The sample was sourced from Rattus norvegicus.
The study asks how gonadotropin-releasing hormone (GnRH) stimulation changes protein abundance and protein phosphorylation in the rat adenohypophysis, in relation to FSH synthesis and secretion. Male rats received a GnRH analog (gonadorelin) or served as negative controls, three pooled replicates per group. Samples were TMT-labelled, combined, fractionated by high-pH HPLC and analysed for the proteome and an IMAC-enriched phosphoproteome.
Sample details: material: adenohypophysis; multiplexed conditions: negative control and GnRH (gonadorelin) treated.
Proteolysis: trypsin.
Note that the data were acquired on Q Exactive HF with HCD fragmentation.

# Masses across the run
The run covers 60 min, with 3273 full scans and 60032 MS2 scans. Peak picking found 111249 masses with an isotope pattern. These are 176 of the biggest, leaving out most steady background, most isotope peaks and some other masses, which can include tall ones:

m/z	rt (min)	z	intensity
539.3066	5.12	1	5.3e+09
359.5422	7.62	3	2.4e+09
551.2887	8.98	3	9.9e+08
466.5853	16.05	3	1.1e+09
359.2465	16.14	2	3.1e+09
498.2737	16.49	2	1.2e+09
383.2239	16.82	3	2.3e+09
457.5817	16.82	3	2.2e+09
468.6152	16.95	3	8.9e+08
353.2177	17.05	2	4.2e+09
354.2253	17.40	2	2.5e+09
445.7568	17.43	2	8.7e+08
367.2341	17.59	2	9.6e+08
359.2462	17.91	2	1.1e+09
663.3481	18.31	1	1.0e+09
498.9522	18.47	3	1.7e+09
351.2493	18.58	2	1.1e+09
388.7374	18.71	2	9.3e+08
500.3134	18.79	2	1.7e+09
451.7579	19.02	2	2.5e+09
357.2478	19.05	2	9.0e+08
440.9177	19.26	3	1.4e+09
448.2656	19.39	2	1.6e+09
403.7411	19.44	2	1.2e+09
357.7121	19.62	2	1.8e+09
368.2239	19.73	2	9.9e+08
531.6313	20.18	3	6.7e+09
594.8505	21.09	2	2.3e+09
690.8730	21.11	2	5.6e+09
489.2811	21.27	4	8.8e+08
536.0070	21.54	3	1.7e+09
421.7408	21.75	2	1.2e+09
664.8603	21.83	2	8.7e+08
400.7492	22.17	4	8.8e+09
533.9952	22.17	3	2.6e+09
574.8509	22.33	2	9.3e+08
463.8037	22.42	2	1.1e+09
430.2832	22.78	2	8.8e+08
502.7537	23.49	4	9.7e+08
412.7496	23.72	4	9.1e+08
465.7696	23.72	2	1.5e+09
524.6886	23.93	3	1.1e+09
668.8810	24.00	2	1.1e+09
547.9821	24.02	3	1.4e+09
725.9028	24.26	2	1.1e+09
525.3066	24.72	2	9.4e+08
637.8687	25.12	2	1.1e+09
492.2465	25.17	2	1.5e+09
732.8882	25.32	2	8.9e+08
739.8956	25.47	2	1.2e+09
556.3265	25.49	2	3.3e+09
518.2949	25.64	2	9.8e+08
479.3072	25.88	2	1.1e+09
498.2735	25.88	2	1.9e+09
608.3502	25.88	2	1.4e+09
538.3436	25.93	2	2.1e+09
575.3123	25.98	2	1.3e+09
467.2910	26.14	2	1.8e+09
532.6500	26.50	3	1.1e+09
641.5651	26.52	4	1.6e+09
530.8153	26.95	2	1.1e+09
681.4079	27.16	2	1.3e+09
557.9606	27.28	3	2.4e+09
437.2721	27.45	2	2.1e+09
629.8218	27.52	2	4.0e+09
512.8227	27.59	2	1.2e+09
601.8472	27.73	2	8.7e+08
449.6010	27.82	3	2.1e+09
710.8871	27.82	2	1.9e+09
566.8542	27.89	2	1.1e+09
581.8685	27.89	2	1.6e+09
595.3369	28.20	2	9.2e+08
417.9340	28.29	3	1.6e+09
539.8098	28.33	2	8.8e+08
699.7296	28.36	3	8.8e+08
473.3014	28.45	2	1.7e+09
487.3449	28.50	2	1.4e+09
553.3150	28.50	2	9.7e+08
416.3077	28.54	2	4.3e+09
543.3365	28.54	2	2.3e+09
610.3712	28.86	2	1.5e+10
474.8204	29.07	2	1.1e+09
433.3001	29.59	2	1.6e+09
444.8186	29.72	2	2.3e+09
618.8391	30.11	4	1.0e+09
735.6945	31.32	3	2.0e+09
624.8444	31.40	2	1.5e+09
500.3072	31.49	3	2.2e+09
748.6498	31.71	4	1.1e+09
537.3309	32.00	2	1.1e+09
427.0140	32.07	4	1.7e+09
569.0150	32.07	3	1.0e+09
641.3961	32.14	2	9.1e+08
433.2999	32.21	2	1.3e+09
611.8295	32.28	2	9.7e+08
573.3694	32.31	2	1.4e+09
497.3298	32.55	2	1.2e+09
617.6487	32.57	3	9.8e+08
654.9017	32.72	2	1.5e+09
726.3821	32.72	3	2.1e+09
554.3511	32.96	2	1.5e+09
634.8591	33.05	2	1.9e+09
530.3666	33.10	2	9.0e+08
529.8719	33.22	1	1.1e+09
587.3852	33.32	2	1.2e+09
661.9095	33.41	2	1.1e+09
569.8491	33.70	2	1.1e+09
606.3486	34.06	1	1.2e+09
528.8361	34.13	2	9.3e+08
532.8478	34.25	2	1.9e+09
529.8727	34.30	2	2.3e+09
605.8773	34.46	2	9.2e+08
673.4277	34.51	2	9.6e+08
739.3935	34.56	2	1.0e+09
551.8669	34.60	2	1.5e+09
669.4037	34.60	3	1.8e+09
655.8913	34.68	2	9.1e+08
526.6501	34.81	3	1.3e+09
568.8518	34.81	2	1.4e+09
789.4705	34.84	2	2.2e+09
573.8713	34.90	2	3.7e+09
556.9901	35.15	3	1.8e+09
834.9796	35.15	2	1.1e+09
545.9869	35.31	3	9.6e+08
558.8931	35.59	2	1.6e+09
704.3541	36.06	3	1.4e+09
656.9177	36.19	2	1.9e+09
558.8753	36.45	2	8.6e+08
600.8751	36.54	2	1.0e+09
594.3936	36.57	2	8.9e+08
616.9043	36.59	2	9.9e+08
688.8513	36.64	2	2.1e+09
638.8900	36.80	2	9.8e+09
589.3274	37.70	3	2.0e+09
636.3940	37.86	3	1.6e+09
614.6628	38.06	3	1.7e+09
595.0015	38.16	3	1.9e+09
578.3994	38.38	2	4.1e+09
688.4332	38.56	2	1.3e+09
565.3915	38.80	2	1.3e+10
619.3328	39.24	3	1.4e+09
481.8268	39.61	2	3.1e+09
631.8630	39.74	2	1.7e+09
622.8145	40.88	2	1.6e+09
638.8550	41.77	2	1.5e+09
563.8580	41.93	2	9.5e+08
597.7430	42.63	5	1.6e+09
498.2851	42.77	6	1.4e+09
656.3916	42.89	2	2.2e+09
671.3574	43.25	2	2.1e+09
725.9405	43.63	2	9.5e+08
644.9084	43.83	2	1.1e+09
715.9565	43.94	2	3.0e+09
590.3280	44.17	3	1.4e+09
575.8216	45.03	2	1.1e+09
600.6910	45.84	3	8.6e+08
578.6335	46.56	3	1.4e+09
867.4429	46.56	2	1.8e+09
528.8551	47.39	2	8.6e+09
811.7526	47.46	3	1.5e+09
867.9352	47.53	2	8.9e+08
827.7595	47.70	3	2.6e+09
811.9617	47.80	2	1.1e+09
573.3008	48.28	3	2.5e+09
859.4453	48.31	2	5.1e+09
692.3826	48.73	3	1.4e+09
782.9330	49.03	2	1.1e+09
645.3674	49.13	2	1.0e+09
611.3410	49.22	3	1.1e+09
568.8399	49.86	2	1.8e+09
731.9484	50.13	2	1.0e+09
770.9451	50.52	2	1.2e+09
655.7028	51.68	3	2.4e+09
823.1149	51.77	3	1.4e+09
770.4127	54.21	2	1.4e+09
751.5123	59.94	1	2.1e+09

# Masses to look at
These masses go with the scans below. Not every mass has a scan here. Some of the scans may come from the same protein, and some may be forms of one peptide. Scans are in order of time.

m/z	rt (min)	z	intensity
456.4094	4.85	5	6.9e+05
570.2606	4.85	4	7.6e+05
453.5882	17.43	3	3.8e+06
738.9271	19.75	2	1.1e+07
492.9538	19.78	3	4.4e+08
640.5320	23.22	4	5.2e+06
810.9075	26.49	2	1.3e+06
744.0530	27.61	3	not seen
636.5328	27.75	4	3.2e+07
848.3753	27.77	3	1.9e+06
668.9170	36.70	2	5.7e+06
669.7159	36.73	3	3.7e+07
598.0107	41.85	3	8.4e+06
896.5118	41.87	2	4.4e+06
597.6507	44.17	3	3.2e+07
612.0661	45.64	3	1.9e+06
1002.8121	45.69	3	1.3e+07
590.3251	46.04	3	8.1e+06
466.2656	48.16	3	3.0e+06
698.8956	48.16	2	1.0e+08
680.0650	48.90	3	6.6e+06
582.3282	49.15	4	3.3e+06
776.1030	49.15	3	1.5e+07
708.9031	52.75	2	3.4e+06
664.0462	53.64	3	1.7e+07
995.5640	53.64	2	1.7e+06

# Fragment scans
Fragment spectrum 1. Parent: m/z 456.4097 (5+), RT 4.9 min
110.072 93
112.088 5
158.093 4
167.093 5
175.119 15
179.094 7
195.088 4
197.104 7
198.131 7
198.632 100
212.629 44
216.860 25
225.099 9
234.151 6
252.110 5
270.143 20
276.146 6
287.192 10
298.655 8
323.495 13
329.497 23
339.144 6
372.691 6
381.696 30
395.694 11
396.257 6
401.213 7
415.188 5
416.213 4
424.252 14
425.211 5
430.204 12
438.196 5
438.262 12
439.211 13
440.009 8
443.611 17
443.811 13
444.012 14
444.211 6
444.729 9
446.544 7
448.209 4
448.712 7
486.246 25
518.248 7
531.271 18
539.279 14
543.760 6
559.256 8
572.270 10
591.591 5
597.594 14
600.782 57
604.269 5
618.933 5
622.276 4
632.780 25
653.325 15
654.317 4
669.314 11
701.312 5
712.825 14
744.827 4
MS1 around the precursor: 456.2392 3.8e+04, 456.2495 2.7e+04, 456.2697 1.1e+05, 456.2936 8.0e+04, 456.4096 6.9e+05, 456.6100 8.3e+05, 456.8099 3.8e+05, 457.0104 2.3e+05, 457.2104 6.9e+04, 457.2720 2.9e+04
Annotated peaks:
175.119 y1
531.271 y4
401.213 y6++
444.729 y7++
518.248 y8++
604.269 y10++
632.780 y11++
701.312 y12++
744.827 y13++
618.933 y17+++
287.192 b1
424.252 b2
212.629 b2++
539.279 b3
270.143 b3++
298.655 b4++
653.325 b5
395.694 b6++
439.211 b7++
622.276 b11++
415.188 b11+++
158.093 y1-NH3
486.246 y8-CH4SO++
572.270 y10-CH4SO++
600.782 y11-CH4SO++
669.314 y12-CH4SO++
712.825 y13-CH4SO++
430.204 b7-H2O++
396.257 a2
443.611 prec-CH4SO^5
167.093 internal GH-CO
195.088 internal GH
197.104 internal HS-CO
225.099 internal HS
252.110 internal GGH
339.144 internal GGHS
110.072 Imm-H
112.088 Imm-R-NH3
443.811 prec-CH4SO^5 iso1
444.012 prec-CH4SO^5 iso2
444.211 prec-CH4SO^5 iso3
Sequence: [+229.1629]-GHDGGHSHGGDM[+15.9949]SNRPVC[+57.0215]R
How sure: near certain, 99%
Source protein: Serine/threonine-protein phosphatase 1 regulatory subunit 10 (Ppp1r10, O55000)

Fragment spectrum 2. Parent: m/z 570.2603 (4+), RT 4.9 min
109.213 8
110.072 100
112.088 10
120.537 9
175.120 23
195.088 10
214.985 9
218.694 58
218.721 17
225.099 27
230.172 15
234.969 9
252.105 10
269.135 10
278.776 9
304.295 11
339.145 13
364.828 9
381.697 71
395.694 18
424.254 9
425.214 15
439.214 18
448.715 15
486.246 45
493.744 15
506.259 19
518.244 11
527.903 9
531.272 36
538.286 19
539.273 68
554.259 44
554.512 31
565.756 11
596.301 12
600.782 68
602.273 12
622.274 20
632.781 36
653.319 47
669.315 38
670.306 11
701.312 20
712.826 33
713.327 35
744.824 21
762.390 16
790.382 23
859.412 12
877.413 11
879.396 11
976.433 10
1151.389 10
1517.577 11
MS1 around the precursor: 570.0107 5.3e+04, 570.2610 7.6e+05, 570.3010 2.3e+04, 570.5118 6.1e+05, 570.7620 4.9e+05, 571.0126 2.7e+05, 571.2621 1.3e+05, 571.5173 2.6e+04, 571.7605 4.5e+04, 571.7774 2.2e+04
The same neutral mass as scan 1, in a different charge state and at about the same time. Recurring here: scan 1's b7++, b11++, y1, y4, y8++, y11++, y12++ and y13++.
Annotated peaks:
175.120 y1
531.272 y4
518.244 y8++
632.781 y11++
701.312 y12++
744.824 y13++
424.254 b2
539.273 b3
596.301 b4
653.319 b5
790.382 b6
395.694 b6++
877.413 b7
439.214 b7++
622.274 b11++
486.246 y8-CH4SO++
600.782 y11-CH4SO++
669.315 y12-CH4SO++
712.826 y13-CH4SO++
762.390 a6
554.259 prec-CH4SO++++
565.756 prec-H2O++++
339.145 internal GGHS
110.072 Imm-H
112.088 Imm-R-NH3
230.172 whole tag
554.512 prec-CH4SO++++ iso1
713.327 y13-CH4SO++ iso1
Sequence: [+229.1629]-GHDGGHSHGGDM[+15.9949]SNRPVC[+57.0215]R
How sure: near certain, 99%
Source protein: Serine/threonine-protein phosphatase 1 regulatory subunit 10 (Ppp1r10, O55000)

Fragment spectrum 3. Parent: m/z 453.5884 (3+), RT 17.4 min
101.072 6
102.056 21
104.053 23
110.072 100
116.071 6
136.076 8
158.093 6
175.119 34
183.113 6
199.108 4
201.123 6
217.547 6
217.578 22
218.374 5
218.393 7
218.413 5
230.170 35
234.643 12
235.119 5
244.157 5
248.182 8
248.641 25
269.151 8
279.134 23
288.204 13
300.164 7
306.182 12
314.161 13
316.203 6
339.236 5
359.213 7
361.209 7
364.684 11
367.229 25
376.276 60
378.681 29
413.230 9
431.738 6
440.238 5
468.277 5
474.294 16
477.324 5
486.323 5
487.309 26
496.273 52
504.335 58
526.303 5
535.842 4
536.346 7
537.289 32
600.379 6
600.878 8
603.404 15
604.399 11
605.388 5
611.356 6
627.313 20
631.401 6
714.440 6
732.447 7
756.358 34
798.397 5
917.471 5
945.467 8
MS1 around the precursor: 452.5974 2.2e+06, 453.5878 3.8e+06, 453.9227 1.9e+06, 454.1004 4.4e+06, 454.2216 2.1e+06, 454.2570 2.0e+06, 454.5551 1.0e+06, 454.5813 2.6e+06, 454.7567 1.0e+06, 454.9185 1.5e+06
Annotated peaks:
376.276 y1
504.335 y2
603.404 y3
732.447 y4
367.229 b1
496.273 b2
248.641 b2++
627.313 b3
314.161 b3++
756.358 b4
378.681 b4++
486.323 y2-H2O
487.309 y2-NH3
244.157 y2-NH3++
714.440 y4-H2O
339.236 a1
468.277 a2
101.072 Imm-Q
102.056 Imm-E
104.053 Imm-M
110.072 Imm-H
230.170 whole tag
Sequence: [+229.1629]-HEMEVQK[+229.1629]
How sure: near certain, 99%
Source protein: Nibrin (Nbn, Q9JIL9)

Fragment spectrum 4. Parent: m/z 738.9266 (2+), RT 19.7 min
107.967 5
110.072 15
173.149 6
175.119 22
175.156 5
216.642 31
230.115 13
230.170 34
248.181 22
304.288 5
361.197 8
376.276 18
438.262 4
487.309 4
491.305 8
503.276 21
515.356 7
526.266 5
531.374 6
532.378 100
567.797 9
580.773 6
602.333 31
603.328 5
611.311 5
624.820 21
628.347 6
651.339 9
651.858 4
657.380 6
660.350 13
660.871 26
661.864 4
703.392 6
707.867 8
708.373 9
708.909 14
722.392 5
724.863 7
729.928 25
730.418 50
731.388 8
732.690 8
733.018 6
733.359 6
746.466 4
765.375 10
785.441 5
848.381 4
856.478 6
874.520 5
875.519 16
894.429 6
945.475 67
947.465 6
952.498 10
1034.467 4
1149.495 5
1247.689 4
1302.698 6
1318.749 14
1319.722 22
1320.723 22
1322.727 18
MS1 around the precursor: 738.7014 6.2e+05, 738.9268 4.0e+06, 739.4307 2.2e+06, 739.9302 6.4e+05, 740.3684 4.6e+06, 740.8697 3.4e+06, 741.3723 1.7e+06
Annotated peaks:
175.119 y1
532.378 y2
746.466 y4
875.519 y5
438.262 y5++
487.309 b3
602.333 b4
731.388 b5
945.475 b7
515.356 y2-NH3
729.928 prec-H2O++
730.418 prec-NH3++
230.170 whole tag
Sequence: [+229.1629]-GSIDEVDK[+229.1629]R
How sure: near certain, 98%
Source protein: 26S proteasome non-ATPase regulatory subunit 13 (Psmd13, B0BN93)

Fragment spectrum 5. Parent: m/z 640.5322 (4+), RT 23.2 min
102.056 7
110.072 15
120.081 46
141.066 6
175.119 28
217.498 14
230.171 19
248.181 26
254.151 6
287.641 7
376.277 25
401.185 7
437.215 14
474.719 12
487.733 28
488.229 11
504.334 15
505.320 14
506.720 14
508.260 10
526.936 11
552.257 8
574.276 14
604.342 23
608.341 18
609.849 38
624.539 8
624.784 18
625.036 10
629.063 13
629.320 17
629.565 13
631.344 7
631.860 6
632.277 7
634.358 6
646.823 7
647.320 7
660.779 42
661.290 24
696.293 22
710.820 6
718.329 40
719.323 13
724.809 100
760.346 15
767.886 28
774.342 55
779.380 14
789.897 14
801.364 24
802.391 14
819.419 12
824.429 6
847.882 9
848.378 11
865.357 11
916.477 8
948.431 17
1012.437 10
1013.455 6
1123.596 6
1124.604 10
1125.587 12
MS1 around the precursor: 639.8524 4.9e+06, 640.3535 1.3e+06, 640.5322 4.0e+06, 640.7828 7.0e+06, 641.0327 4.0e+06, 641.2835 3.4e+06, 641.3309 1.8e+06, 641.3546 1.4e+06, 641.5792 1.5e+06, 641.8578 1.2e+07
Annotated peaks:
175.119 y1
437.215 y3
574.276 y4
287.641 y4++
718.329 y6
865.357 y7
1012.437 y8
506.720 y8++
487.733 b6++
552.257 b7++
632.277 b8++
660.779 b9++
696.293 b10++
724.809 b11++
774.342 b12++
847.882 b13++
801.364 y7-CH4SO
948.431 y8-CH4SO
474.719 y8-CH4SO++
102.056 Imm-E
110.072 Imm-H
120.081 Imm-F
230.171 whole tag
848.378 b13++ iso1
Sequence: [+229.1629]-REC[+57.0215]PSDEC[+57.0215]GAGVFM[+15.9949]GSHFDR
How sure: near certain, 99%
Source protein: Ubiquitin-ribosomal protein eS31 fusion protein (Rps27a, P62982)

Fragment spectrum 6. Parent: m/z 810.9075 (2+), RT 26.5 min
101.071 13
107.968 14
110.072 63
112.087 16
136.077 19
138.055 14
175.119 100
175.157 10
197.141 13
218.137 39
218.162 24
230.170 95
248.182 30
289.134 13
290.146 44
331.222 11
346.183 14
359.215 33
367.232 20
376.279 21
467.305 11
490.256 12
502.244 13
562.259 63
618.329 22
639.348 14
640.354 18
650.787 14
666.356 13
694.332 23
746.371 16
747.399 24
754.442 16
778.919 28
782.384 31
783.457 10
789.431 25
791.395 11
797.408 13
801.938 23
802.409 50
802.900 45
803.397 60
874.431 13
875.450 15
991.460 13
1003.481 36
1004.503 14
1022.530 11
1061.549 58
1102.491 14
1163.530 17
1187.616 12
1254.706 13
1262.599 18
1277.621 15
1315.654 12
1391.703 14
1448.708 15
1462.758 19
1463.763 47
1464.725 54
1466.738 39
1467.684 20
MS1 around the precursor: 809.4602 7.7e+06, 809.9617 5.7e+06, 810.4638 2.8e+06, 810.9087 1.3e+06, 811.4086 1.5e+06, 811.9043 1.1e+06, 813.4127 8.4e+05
Annotated peaks:
175.119 y1
618.329 y5
875.450 y7
502.244 y8++
1262.599 y10
359.215 b1
490.256 b2
746.371 b4
874.431 b5
1003.481 b6
1187.616 b8
1315.654 b9
289.134 y2-NH3
331.222 a1
101.071 Imm-Q
112.087 Imm-R-NH3
230.170 whole tag
Sequence: [+229.1629]-EMQQQELAQMR
How sure: near certain, 99%
Source protein: TATA-box binding protein associated factor 4 (Taf4, A0A0G2K849)

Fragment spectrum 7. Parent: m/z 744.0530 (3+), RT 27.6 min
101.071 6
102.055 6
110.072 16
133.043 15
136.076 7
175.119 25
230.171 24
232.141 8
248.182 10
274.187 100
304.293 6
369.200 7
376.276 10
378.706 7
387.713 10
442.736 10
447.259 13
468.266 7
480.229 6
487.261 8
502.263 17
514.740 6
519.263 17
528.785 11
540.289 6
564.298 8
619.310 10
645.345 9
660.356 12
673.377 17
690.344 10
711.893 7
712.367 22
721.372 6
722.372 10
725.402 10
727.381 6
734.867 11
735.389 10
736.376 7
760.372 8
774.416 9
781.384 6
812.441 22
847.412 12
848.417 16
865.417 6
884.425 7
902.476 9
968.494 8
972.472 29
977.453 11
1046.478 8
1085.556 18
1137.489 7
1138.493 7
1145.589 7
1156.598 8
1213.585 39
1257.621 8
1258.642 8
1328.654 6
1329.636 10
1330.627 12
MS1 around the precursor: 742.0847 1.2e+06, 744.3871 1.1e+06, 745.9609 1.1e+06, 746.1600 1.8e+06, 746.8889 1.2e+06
Annotated peaks:
175.119 y1
232.141 y2
369.200 y3
468.266 y4
725.402 y7
812.441 y8
972.472 y9
1085.556 y10
1156.598 y11
1257.621 y12
1328.654 y13
673.377 b4
774.416 b5
902.476 b6
1145.589 b9
101.071 Imm-Q
102.055 Imm-E
110.072 Imm-H
133.043 Imm-C(cam)
230.171 whole tag
Sequence: [+229.1629]-LSENTQATALC[+57.0215]SGTVVHGR
How sure: near certain, 99%
Source protein: Sentrin-specific protease 6 (Senp6, F1LU78)

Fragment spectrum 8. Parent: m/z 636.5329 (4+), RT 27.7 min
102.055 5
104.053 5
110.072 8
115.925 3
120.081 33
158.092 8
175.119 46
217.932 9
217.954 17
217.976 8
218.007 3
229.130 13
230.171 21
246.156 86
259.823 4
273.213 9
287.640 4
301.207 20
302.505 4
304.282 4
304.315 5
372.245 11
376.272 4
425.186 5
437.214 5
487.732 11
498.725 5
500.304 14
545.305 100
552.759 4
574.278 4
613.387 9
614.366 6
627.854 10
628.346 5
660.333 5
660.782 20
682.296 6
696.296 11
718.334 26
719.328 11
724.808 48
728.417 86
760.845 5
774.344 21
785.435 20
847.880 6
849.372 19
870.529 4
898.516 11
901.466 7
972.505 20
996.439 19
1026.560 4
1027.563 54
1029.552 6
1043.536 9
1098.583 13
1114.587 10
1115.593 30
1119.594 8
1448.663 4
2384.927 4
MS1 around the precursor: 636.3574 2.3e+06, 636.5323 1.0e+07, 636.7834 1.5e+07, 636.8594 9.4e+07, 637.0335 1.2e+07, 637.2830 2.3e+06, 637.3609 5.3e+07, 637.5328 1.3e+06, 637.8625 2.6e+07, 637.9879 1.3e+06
Compared with scan 5, this peptide measures about 16.00 Da lighter. Recurring here: scan 5's b11++, b12++, b13++, y1, y3, y4, y4++ and y6. Moved by the same mass, divided by the ion's charge: that scan's y7 to 849.372, y8 to 996.439, y8++ to 498.725.
Annotated peaks:
175.119 y1
437.214 y3
574.278 y4
287.640 y4++
718.334 y6
849.372 y7
425.186 y7++
996.439 y8
498.725 y8++
487.732 b6++
660.782 b9++
696.296 b10++
724.808 b11++
774.344 b12++
847.880 b13++
158.092 y1-NH3
102.055 Imm-E
104.053 Imm-M
110.072 Imm-H
120.081 Imm-F
230.171 whole tag
Sequence: [+229.1629]-REC[+57.0215]PSDEC[+57.0215]GAGVFMGSHFDR
How sure: near certain, 99%
Source protein: Ubiquitin-ribosomal protein eS31 fusion protein (Rps27a, P62982)
Probably co-isolated: [+229.1629]-AAQLDGLEAR, charge 2, m/z 636.86; its peaks: y2 246.156, b2 372.245, b3 500.304, y5 545.305, b4 613.387, y6 660.333, b5 728.417, b6 785.435, b7 898.516, b8 1027.563

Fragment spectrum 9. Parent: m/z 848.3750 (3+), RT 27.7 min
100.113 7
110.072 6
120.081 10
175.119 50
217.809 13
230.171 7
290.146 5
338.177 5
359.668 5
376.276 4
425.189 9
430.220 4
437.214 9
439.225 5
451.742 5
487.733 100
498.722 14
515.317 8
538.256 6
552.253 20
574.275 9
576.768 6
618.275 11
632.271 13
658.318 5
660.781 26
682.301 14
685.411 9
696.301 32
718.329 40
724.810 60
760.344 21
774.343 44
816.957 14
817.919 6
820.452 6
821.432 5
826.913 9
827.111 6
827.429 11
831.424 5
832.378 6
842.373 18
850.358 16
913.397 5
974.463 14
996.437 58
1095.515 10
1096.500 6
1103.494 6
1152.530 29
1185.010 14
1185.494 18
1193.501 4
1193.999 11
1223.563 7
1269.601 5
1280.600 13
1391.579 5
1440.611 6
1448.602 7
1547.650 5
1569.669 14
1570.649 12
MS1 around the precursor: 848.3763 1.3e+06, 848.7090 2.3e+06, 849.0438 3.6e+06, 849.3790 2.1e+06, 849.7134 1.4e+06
Same neutral mass as scan 8, in a different charge state and at about the same time. Recurring here: scan 8's b12++, y1, y3, y4, y6, y7++, y8 and y8++.
Annotated peaks:
175.119 y1
290.146 y2
437.214 y3
574.275 y4
718.329 y6
359.668 y6++
425.189 y7++
996.437 y8
498.722 y8++
1095.515 y9
1152.530 y10
576.768 y10++
1223.563 y11
1280.600 y12
1440.611 y13
1569.669 y14
515.317 b2
338.177 b3++
430.220 b5++
974.463 b6
487.733 b6++
1103.494 b7
552.253 b7++
632.271 b8++
660.781 b9++
1391.579 b10
696.301 b10++
1448.602 b11
724.810 b11++
774.343 b12++
913.397 b14++
1185.010 b19++
658.318 b3-NH3
842.373 prec-H2O+++
110.072 Imm-H
120.081 Imm-F
230.171 whole tag
Sequence: [+229.1629]-REC[+57.0215]PSDEC[+57.0215]GAGVFMGSHFDR
How sure: near certain, 99%
Source protein: Ubiquitin-ribosomal protein eS31 fusion protein (Rps27a, P62982)

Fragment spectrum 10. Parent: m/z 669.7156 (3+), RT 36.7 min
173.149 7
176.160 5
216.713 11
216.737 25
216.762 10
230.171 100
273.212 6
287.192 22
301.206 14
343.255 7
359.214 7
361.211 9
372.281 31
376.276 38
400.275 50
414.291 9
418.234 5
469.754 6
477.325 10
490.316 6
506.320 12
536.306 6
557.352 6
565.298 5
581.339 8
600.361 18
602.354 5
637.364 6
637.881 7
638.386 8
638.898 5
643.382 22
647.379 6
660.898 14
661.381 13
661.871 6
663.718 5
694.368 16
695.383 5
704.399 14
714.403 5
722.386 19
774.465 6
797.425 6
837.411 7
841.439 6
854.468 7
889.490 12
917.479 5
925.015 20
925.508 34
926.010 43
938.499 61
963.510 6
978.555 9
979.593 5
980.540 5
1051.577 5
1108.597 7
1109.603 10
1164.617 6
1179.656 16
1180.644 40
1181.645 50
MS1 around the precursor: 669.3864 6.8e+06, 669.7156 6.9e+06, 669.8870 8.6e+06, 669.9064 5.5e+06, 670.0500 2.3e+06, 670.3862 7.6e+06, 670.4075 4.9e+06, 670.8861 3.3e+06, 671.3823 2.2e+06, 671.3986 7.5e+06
Annotated peaks:
376.276 y1
536.306 y2
722.386 y3
837.411 y4
647.379 y6++
704.399 y7++
797.425 y9++
301.206 b1
414.291 b2
600.361 b4
714.403 b5
643.382 b8++
695.383 y7-H2O++
273.212 a1
663.718 prec-H2O+++
230.171 whole tag
Sequence: [+229.1629]-AIADNVK[+229.1629]DWC[+57.0215]K[+229.1629]
How sure: near certain, 99%
Source protein: Triosephosphate isomerase (Tpi1, P48500)

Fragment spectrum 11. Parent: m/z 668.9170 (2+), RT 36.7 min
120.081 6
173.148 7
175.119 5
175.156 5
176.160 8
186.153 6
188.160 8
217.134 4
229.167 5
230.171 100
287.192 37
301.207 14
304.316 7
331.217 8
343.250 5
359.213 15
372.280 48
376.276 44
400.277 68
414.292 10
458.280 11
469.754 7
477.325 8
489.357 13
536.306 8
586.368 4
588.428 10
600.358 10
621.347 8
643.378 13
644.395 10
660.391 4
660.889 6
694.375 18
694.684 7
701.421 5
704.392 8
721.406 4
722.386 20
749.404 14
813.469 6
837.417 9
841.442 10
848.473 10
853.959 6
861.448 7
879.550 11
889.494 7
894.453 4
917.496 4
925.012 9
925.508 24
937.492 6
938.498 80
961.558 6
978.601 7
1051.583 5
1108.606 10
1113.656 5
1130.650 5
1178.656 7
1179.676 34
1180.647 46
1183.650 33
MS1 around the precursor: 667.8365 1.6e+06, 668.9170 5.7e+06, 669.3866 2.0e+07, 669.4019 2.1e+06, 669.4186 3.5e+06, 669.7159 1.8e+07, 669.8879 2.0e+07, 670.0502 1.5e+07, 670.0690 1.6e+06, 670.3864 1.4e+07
Annotated peaks:
376.276 y1
489.357 y2
588.428 y3
879.550 y5
359.213 b1
458.280 b2
621.347 b3
749.404 b4
848.473 b5
961.558 b6
331.217 a1
721.406 a4
230.171 whole tag
Sequence: [+229.1629]-EVYQVLK[+229.1629]
How sure: near certain, 99%
Source protein: Arsenite methyltransferase (As3mt, Q8VHT6)
Probably co-isolated: [+229.1629]-AIADNVK[+229.1629]DWC[+57.0215]K[+229.1629], charge 3, m/z 669.72; its peaks: b2 414.292, y2 536.306, b4 600.358, y3 722.386, b6 813.469, y4 837.417

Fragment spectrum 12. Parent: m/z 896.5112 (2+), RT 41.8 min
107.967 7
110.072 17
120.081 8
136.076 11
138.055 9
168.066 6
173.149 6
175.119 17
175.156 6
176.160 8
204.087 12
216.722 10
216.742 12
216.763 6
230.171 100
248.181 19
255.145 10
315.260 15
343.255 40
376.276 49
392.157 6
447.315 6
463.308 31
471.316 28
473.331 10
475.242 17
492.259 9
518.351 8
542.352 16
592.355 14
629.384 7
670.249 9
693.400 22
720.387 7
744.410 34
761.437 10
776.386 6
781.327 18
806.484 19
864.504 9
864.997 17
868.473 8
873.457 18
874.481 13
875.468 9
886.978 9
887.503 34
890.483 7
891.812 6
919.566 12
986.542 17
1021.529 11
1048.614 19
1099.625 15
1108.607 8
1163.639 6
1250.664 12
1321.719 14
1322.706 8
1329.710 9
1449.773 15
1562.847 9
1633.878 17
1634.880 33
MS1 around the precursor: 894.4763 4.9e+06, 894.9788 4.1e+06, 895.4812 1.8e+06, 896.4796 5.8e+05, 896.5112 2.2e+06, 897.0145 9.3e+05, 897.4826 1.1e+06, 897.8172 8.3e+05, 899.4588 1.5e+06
Annotated peaks:
376.276 y1
463.308 y2
592.355 y3
693.400 y4
806.484 y5
919.566 y6
1048.614 y7
1163.639 y8
1250.664 y9
1321.719 y10
1449.773 y11
343.255 b1
471.316 b2
542.352 b3
629.384 b4
744.410 b5
873.457 b6
986.542 b7
1099.625 b8
1329.710 b10
315.260 a1
887.503 prec-H2O++
230.171 whole tag
Sequence: [+229.1629]-LQASDELLTESK[+229.1629]
How sure: near certain, 99%
Source protein: RAD50-interacting protein 1 (Rint1, A0A8I5ZVY6)

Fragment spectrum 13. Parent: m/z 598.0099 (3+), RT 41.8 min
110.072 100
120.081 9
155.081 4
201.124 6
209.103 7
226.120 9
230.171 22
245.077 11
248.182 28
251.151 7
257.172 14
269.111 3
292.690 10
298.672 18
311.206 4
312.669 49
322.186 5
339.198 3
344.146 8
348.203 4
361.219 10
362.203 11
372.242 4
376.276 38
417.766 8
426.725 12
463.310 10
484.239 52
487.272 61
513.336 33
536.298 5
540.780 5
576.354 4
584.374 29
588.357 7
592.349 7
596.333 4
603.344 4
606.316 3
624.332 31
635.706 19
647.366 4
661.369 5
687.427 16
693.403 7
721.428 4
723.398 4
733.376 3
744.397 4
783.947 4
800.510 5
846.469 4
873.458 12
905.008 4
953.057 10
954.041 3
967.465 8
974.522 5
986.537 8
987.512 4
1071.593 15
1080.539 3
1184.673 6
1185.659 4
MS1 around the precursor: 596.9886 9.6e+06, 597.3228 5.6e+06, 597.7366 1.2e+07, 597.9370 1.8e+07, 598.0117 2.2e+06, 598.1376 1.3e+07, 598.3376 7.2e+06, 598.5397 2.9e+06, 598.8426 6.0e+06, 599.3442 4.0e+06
Same neutral mass as scan 12, at another charge and at about the same time. Recurring here: that scan's b5, b6, b7, y1, y2, y3 and y4.
Annotated peaks:
376.276 y1
463.310 y2
592.349 y3
693.403 y4
661.369 y10++
744.397 b5
873.458 b6
986.537 b7
230.171 whole tag
Sequence: [+229.1629]-LQASDELLTESK[+229.1629]
How sure: very likely, 90%
Source protein: RAD50-interacting protein 1 (Rint1, A0A8I5ZVY6)

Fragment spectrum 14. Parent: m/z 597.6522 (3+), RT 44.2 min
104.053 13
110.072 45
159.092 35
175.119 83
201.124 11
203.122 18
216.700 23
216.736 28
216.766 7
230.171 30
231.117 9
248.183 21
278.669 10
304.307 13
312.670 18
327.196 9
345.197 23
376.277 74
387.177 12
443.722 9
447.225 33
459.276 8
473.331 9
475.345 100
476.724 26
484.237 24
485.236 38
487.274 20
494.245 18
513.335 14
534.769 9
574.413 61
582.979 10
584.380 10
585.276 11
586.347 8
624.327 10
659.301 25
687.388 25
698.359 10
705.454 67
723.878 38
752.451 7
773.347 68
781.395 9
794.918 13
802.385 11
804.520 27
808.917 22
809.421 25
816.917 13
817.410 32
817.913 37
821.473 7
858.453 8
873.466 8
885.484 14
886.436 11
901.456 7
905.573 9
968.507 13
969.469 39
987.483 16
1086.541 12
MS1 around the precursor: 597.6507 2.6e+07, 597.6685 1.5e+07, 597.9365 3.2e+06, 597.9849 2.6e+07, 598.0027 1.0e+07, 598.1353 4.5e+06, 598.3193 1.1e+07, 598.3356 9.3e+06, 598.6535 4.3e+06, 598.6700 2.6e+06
Annotated peaks: -
Sequence: no peptide assigned

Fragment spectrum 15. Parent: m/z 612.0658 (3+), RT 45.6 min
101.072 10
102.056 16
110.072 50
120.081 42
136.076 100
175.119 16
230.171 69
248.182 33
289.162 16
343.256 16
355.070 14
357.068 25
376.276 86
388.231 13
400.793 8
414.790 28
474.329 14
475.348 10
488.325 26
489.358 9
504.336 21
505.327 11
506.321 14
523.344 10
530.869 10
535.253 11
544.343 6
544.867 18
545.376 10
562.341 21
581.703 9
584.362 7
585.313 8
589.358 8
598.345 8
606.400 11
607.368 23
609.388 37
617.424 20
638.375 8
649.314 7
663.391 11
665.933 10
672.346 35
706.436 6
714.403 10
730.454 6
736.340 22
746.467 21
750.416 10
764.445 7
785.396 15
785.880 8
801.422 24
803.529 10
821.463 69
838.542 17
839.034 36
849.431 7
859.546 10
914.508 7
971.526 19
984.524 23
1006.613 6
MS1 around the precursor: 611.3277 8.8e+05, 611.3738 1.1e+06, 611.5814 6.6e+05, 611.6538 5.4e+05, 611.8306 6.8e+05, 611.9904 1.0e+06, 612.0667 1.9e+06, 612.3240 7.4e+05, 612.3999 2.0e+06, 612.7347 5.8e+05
Annotated peaks:
376.276 y1
504.336 y2
617.424 y3
746.467 y4
859.546 y5
1006.613 y6
414.790 b3++
488.325 b4++
544.867 b5++
609.388 b6++
665.933 b7++
101.072 Imm-Q
102.056 Imm-E
120.081 Imm-F
230.171 whole tag
Sequence: [+229.1629]-K[+229.1629]LQFLELQK[+229.1629]
How sure: near certain, 98%
Source protein: RAD50-interacting protein 1 (Rint1, A0A8I5ZVY6)
Probably co-isolated: [+229.1629]-LYTVDYLSNM[+15.9949]VGGR, charge 3, m/z 611.65; its peaks: y1 175.119, y3 289.162, y4 388.231, b2 506.321, b3 607.368, y6 649.314, b4 706.436, y7 736.340, b5 821.463, y8 849.431, b6 984.524

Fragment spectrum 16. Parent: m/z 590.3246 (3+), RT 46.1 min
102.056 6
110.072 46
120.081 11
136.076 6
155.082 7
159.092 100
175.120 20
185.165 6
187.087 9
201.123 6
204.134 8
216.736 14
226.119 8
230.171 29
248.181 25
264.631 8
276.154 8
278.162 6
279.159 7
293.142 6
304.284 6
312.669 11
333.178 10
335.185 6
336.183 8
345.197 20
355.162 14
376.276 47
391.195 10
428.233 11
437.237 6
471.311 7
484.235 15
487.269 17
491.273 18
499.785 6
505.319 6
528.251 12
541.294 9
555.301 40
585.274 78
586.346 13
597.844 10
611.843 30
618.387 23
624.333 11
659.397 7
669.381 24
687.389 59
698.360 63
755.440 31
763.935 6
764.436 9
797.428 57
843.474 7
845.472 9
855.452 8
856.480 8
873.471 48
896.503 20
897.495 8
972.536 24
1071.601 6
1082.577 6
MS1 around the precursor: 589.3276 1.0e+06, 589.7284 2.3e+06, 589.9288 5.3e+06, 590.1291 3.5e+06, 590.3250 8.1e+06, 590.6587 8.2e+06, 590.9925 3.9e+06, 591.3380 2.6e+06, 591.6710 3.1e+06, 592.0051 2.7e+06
Annotated peaks:
175.120 y1
391.195 y3
528.251 y4
264.631 y4++
585.274 y5
293.142 y5++
698.360 y6
797.428 y7
896.503 y8
1082.577 y9
345.197 b1
586.346 b4
687.389 b5
873.471 b6
972.536 b7
1071.601 b8
669.381 b5-H2O
855.452 b6-H2O
659.397 a5
845.472 a6
102.056 Imm-E
110.072 Imm-H
159.092 Imm-W
230.171 whole tag
Sequence: [+229.1629]-DLGATWVVLGHSER
How sure: near certain, 99%
Source protein: Triosephosphate isomerase (Tpi1, P48500)

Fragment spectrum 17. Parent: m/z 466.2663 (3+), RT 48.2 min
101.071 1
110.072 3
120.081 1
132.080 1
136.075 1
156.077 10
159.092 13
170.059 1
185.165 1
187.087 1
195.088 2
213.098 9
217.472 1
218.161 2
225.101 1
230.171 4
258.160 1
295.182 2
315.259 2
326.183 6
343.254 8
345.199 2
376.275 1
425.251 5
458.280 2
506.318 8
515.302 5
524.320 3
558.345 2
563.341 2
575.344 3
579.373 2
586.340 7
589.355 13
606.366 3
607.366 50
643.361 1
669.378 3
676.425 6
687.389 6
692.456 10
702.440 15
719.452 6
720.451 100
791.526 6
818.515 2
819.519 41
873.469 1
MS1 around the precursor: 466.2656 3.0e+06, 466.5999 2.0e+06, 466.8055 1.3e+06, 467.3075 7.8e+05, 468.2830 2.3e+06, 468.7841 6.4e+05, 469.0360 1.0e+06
Against scan 16, the neutral mass is about 372.17 Da lighter. The peaks in common include scan 16's b1, b4, b5 and b6. Shifted by that mass: scan 16's y4 to 156.077 (y1 here), y5 to 213.098 (y2 here), y6 to 326.183 (y3 here), y7 to 425.251 (y4 here), y8 to 524.320 (y5 here).
Annotated peaks:
156.077 y1
213.098 y2
326.183 y3
425.251 y4
524.320 y5
345.199 b1
458.280 b2
515.302 b3
586.340 b4
687.389 b5
873.469 b6
195.088 y2-H2O
669.378 b5-H2O
558.345 a4
110.072 Imm-H
159.092 Imm-W
230.171 whole tag
Sequence: [+229.1629]-DLGATWVVLGH
How sure: near certain, 99%
Source protein: Triosephosphate isomerase (Tpi1, P48500)

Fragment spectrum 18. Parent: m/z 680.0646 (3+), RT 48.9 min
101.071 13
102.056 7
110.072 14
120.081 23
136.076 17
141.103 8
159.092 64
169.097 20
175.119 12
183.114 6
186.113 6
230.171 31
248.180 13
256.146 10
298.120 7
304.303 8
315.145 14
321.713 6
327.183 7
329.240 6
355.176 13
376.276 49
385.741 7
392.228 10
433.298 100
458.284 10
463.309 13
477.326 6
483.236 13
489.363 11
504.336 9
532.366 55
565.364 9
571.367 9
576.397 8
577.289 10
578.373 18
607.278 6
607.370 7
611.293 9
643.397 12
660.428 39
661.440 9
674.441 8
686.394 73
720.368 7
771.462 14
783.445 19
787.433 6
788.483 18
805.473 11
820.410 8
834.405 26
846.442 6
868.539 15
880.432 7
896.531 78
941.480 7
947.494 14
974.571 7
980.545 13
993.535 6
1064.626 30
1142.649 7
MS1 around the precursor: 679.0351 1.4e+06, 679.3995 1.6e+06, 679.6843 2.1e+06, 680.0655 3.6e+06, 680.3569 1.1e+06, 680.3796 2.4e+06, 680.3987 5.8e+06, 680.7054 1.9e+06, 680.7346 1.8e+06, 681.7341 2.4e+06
Annotated peaks:
376.276 y1
433.298 y2
532.366 y3
660.428 y4
788.483 y5
974.571 y6
1142.649 y8
329.240 b1
458.284 b2
571.367 b3
686.394 b4
783.445 b5
896.531 b6
1064.626 b8
643.397 y4-NH3
771.462 y5-NH3
868.539 a6
141.103 internal PA-CO
169.097 internal PA
315.145 internal WQ
355.176 internal PAW
483.236 internal PAWQ
611.293 internal PAWQQ
101.071 Imm-Q
102.056 Imm-E
159.092 Imm-W
230.171 whole tag
Sequence: [+229.1629]-VELDPLPAWQQVGK[+229.1629]
How sure: near certain, 99%
Source protein: Intercellular adhesion molecule 1 (Icam1, Q00238)

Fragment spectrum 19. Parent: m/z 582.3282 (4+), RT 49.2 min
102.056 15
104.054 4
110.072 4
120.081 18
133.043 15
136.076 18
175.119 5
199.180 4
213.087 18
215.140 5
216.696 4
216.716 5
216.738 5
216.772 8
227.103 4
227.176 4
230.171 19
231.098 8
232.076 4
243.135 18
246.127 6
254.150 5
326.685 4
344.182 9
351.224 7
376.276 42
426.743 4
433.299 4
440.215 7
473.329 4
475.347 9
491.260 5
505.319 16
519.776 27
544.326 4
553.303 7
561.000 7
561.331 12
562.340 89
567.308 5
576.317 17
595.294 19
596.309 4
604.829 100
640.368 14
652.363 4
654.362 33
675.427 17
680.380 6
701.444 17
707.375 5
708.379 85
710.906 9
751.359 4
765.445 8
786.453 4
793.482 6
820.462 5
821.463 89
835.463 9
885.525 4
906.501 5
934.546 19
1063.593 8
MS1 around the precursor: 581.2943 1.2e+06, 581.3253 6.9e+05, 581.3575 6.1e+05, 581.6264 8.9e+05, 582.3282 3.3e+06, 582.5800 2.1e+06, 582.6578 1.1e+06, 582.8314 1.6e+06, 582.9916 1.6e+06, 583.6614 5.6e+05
Annotated peaks:
376.276 y1
505.319 y2
562.340 y3
675.427 y4
835.463 y5
906.501 y6
652.363 b4
326.685 b4++
765.445 b5
426.743 b6++
491.260 b7++
519.776 b8++
576.317 b9++
604.829 b10++
654.362 b11++
710.906 b12++
544.326 y3-H2O
567.308 b9-H2O++
596.309 b10-NH3++
232.076 internal AC[+57.0215]
102.056 Imm-E
110.072 Imm-H
133.043 Imm-C(cam)
230.171 whole tag
Sequence: [+229.1629]-VN[+0.9840]HALSEGLGVIAC[+57.0215]IGEK[+229.1629]
How sure: very likely, 95%
Source protein: Triosephosphate isomerase (Tpi1, P48500)

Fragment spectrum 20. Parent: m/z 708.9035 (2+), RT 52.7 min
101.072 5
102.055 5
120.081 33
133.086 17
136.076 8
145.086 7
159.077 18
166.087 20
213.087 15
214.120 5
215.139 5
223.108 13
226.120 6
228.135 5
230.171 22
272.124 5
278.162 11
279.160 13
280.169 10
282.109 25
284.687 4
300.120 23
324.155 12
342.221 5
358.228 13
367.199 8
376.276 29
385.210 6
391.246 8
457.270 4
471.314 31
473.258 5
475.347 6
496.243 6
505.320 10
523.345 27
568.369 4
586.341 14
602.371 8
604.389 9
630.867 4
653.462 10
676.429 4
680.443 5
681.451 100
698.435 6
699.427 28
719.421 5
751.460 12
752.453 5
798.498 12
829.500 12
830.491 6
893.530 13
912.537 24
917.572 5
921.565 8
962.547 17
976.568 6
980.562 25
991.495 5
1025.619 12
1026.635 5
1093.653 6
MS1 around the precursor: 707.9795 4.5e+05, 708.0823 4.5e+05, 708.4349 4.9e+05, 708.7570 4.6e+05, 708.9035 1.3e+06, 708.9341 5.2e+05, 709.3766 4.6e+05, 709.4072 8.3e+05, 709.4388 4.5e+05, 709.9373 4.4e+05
Annotated peaks:
166.087 y1
223.108 y2
324.155 y3
358.228 b1
471.314 b2
568.369 b3
681.451 b4
893.530 b6
980.562 b7
1093.653 b8
962.547 b7-H2O
282.109 internal PDS-H2O
300.120 internal PDS
101.072 Imm-Q
120.081 Imm-F
230.171 whole tag
Sequence: [+229.1629]-QLPLPDSITGF
How sure: near certain, 99%
Source protein: CDGSH iron-sulfur domain-containing protein 2 (Cisd2, A0ABK0LB68)

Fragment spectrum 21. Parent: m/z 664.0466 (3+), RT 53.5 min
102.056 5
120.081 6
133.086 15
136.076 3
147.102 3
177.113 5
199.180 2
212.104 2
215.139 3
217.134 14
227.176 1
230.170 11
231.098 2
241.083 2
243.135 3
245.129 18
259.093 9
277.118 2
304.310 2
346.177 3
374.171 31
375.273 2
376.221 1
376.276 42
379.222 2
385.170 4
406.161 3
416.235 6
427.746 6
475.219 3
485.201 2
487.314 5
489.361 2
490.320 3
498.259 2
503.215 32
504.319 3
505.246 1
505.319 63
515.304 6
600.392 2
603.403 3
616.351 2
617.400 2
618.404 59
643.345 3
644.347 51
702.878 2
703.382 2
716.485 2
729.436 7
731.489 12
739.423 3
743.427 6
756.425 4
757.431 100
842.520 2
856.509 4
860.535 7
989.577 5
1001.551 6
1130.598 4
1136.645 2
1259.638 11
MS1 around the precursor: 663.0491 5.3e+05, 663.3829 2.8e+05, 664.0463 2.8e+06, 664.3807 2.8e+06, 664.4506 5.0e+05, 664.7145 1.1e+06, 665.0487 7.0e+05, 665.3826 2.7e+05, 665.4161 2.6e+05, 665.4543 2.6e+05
Annotated peaks:
376.276 y1
505.319 y2
618.404 y3
731.489 y4
860.535 y5
989.577 y6
1136.645 y7
416.235 b2
515.304 b3
644.347 b4
757.431 b5
1001.551 b7
1130.598 b8
1259.638 b9
600.392 y3-H2O
842.520 y5-H2O
739.423 b5-H2O
487.314 a3
616.351 a4
729.436 a5
199.180 internal IL-CO
215.139 internal EI-CO
217.134 internal PF-CO
227.176 internal IL
231.098 internal EE-CO
241.083 internal EE-H2O
243.135 internal EI
245.129 internal PF
259.093 internal EE
277.118 internal FE
374.171 internal PFE
406.161 internal FEE
503.215 internal PFEE
102.056 Imm-E
120.081 Imm-F
230.170 whole tag
Sequence: [+229.1629]-ADVEIPFEEILEK[+229.1629]
How sure: near certain, 99%
Source protein: Wolframin ER transmembrane glycoprotein (Wfs1, E9PT53)

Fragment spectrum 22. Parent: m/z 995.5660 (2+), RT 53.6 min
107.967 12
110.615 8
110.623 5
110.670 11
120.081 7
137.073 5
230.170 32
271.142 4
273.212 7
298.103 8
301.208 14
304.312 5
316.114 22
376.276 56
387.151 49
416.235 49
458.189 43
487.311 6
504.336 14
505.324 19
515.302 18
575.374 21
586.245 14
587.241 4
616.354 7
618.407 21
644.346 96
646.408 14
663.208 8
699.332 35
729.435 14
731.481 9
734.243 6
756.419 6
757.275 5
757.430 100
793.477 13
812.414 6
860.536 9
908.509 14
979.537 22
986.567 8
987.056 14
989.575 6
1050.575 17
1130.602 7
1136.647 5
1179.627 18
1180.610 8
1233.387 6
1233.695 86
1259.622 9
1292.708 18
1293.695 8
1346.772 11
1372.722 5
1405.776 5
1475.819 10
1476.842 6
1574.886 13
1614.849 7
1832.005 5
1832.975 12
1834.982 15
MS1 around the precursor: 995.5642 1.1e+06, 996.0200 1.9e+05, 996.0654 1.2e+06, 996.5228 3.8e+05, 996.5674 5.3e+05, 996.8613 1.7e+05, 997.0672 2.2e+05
Same neutral mass as scan 21, in a different charge state and at about the same time. Recurring here: that scan's b9, y1, y2, y3, y4, y5, y6 and y7.
Annotated peaks:
376.276 y1
505.324 y2
618.407 y3
731.481 y4
860.536 y5
989.575 y6
1136.647 y7
1233.695 y8
1346.772 y9
1475.819 y10
1574.886 y11
301.208 b1
416.235 b2
515.302 b3
644.346 b4
757.430 b5
1130.602 b8
1259.622 b9
1372.722 b10
1614.849 b12
273.212 a1
487.311 a3
616.354 a4
729.435 a5
986.567 prec-H2O++
987.056 prec-NH3++
120.081 Imm-F
230.170 whole tag
Sequence: [+229.1629]-ADVEIPFEEILEK[+229.1629]
How sure: near certain, 99%
Source protein: Wolframin ER transmembrane glycoprotein (Wfs1, E9PT53)

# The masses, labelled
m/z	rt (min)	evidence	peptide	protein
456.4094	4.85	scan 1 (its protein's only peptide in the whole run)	[+229.1629]-GHDGGHSHGGDM[+15.9949]SNRPVC[+57.0215]R	Ppp1r10 (rests on one peptide)
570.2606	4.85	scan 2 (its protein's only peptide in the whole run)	[+229.1629]-GHDGGHSHGGDM[+15.9949]SNRPVC[+57.0215]R	Ppp1r10 (rests on one peptide)
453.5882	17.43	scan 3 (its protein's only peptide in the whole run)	[+229.1629]-HEMEVQK[+229.1629]	Nbn (rests on one peptide)
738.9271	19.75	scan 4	[+229.1629]-GSIDEVDK[+229.1629]R	Psmd13
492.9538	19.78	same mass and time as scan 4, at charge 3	[+229.1629]-GSIDEVDK[+229.1629]R	Psmd13
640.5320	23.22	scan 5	[+229.1629]-REC[+57.0215]PSDEC[+57.0215]GAGVFM[+15.9949]GSHFDR	Rps27a
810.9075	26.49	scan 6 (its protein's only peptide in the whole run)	[+229.1629]-EMQQQELAQMR	Taf4 (rests on one peptide)
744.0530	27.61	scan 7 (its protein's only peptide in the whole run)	[+229.1629]-LSENTQATALC[+57.0215]SGTVVHGR	Senp6 (rests on one peptide)
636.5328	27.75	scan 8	[+229.1629]-REC[+57.0215]PSDEC[+57.0215]GAGVFMGSHFDR	Rps27a
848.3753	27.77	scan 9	[+229.1629]-REC[+57.0215]PSDEC[+57.0215]GAGVFMGSHFDR	Rps27a
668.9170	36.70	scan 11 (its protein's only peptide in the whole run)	[+229.1629]-EVYQVLK[+229.1629]	As3mt (rests on one peptide)
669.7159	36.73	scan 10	[+229.1629]-AIADNVK[+229.1629]DWC[+57.0215]K[+229.1629]	Tpi1
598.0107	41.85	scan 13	[+229.1629]-LQASDELLTESK[+229.1629]	Rint1
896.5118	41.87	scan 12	[+229.1629]-LQASDELLTESK[+229.1629]	Rint1
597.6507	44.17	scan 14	unknown	-
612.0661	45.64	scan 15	[+229.1629]-K[+229.1629]LQFLELQK[+229.1629]	Rint1
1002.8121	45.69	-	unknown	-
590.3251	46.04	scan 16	[+229.1629]-DLGATWVVLGHSER	Tpi1
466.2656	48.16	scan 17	[+229.1629]-DLGATWVVLGH	Tpi1
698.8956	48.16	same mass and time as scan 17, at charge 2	[+229.1629]-DLGATWVVLGH	Tpi1
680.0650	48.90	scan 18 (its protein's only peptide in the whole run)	[+229.1629]-VELDPLPAWQQVGK[+229.1629]	Icam1 (rests on one peptide)
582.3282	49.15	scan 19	[+229.1629]-VN[+0.9840]HALSEGLGVIAC[+57.0215]IGEK[+229.1629]	Tpi1
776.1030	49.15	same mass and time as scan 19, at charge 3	[+229.1629]-VN[+0.9840]HALSEGLGVIAC[+57.0215]IGEK[+229.1629]	Tpi1
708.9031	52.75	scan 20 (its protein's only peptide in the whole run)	[+229.1629]-QLPLPDSITGF	Cisd2 (rests on one peptide)
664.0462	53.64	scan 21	[+229.1629]-ADVEIPFEEILEK[+229.1629]	Wfs1
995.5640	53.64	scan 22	[+229.1629]-ADVEIPFEEILEK[+229.1629]	Wfs1

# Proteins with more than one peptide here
- Scans 10, 16, 17 and 19: 4 peptides of Triosephosphate isomerase (Tpi1, P48500). These scans cover residues 86-99, 114-131 and 150-160 of its 249 residues.
- Scans 12, 13 and 15: 2 peptides of RAD50-interacting protein 1 (Rint1, A0A8I5ZVY6). These scans cover residues 277-288 and 502-510 of its 792 residues.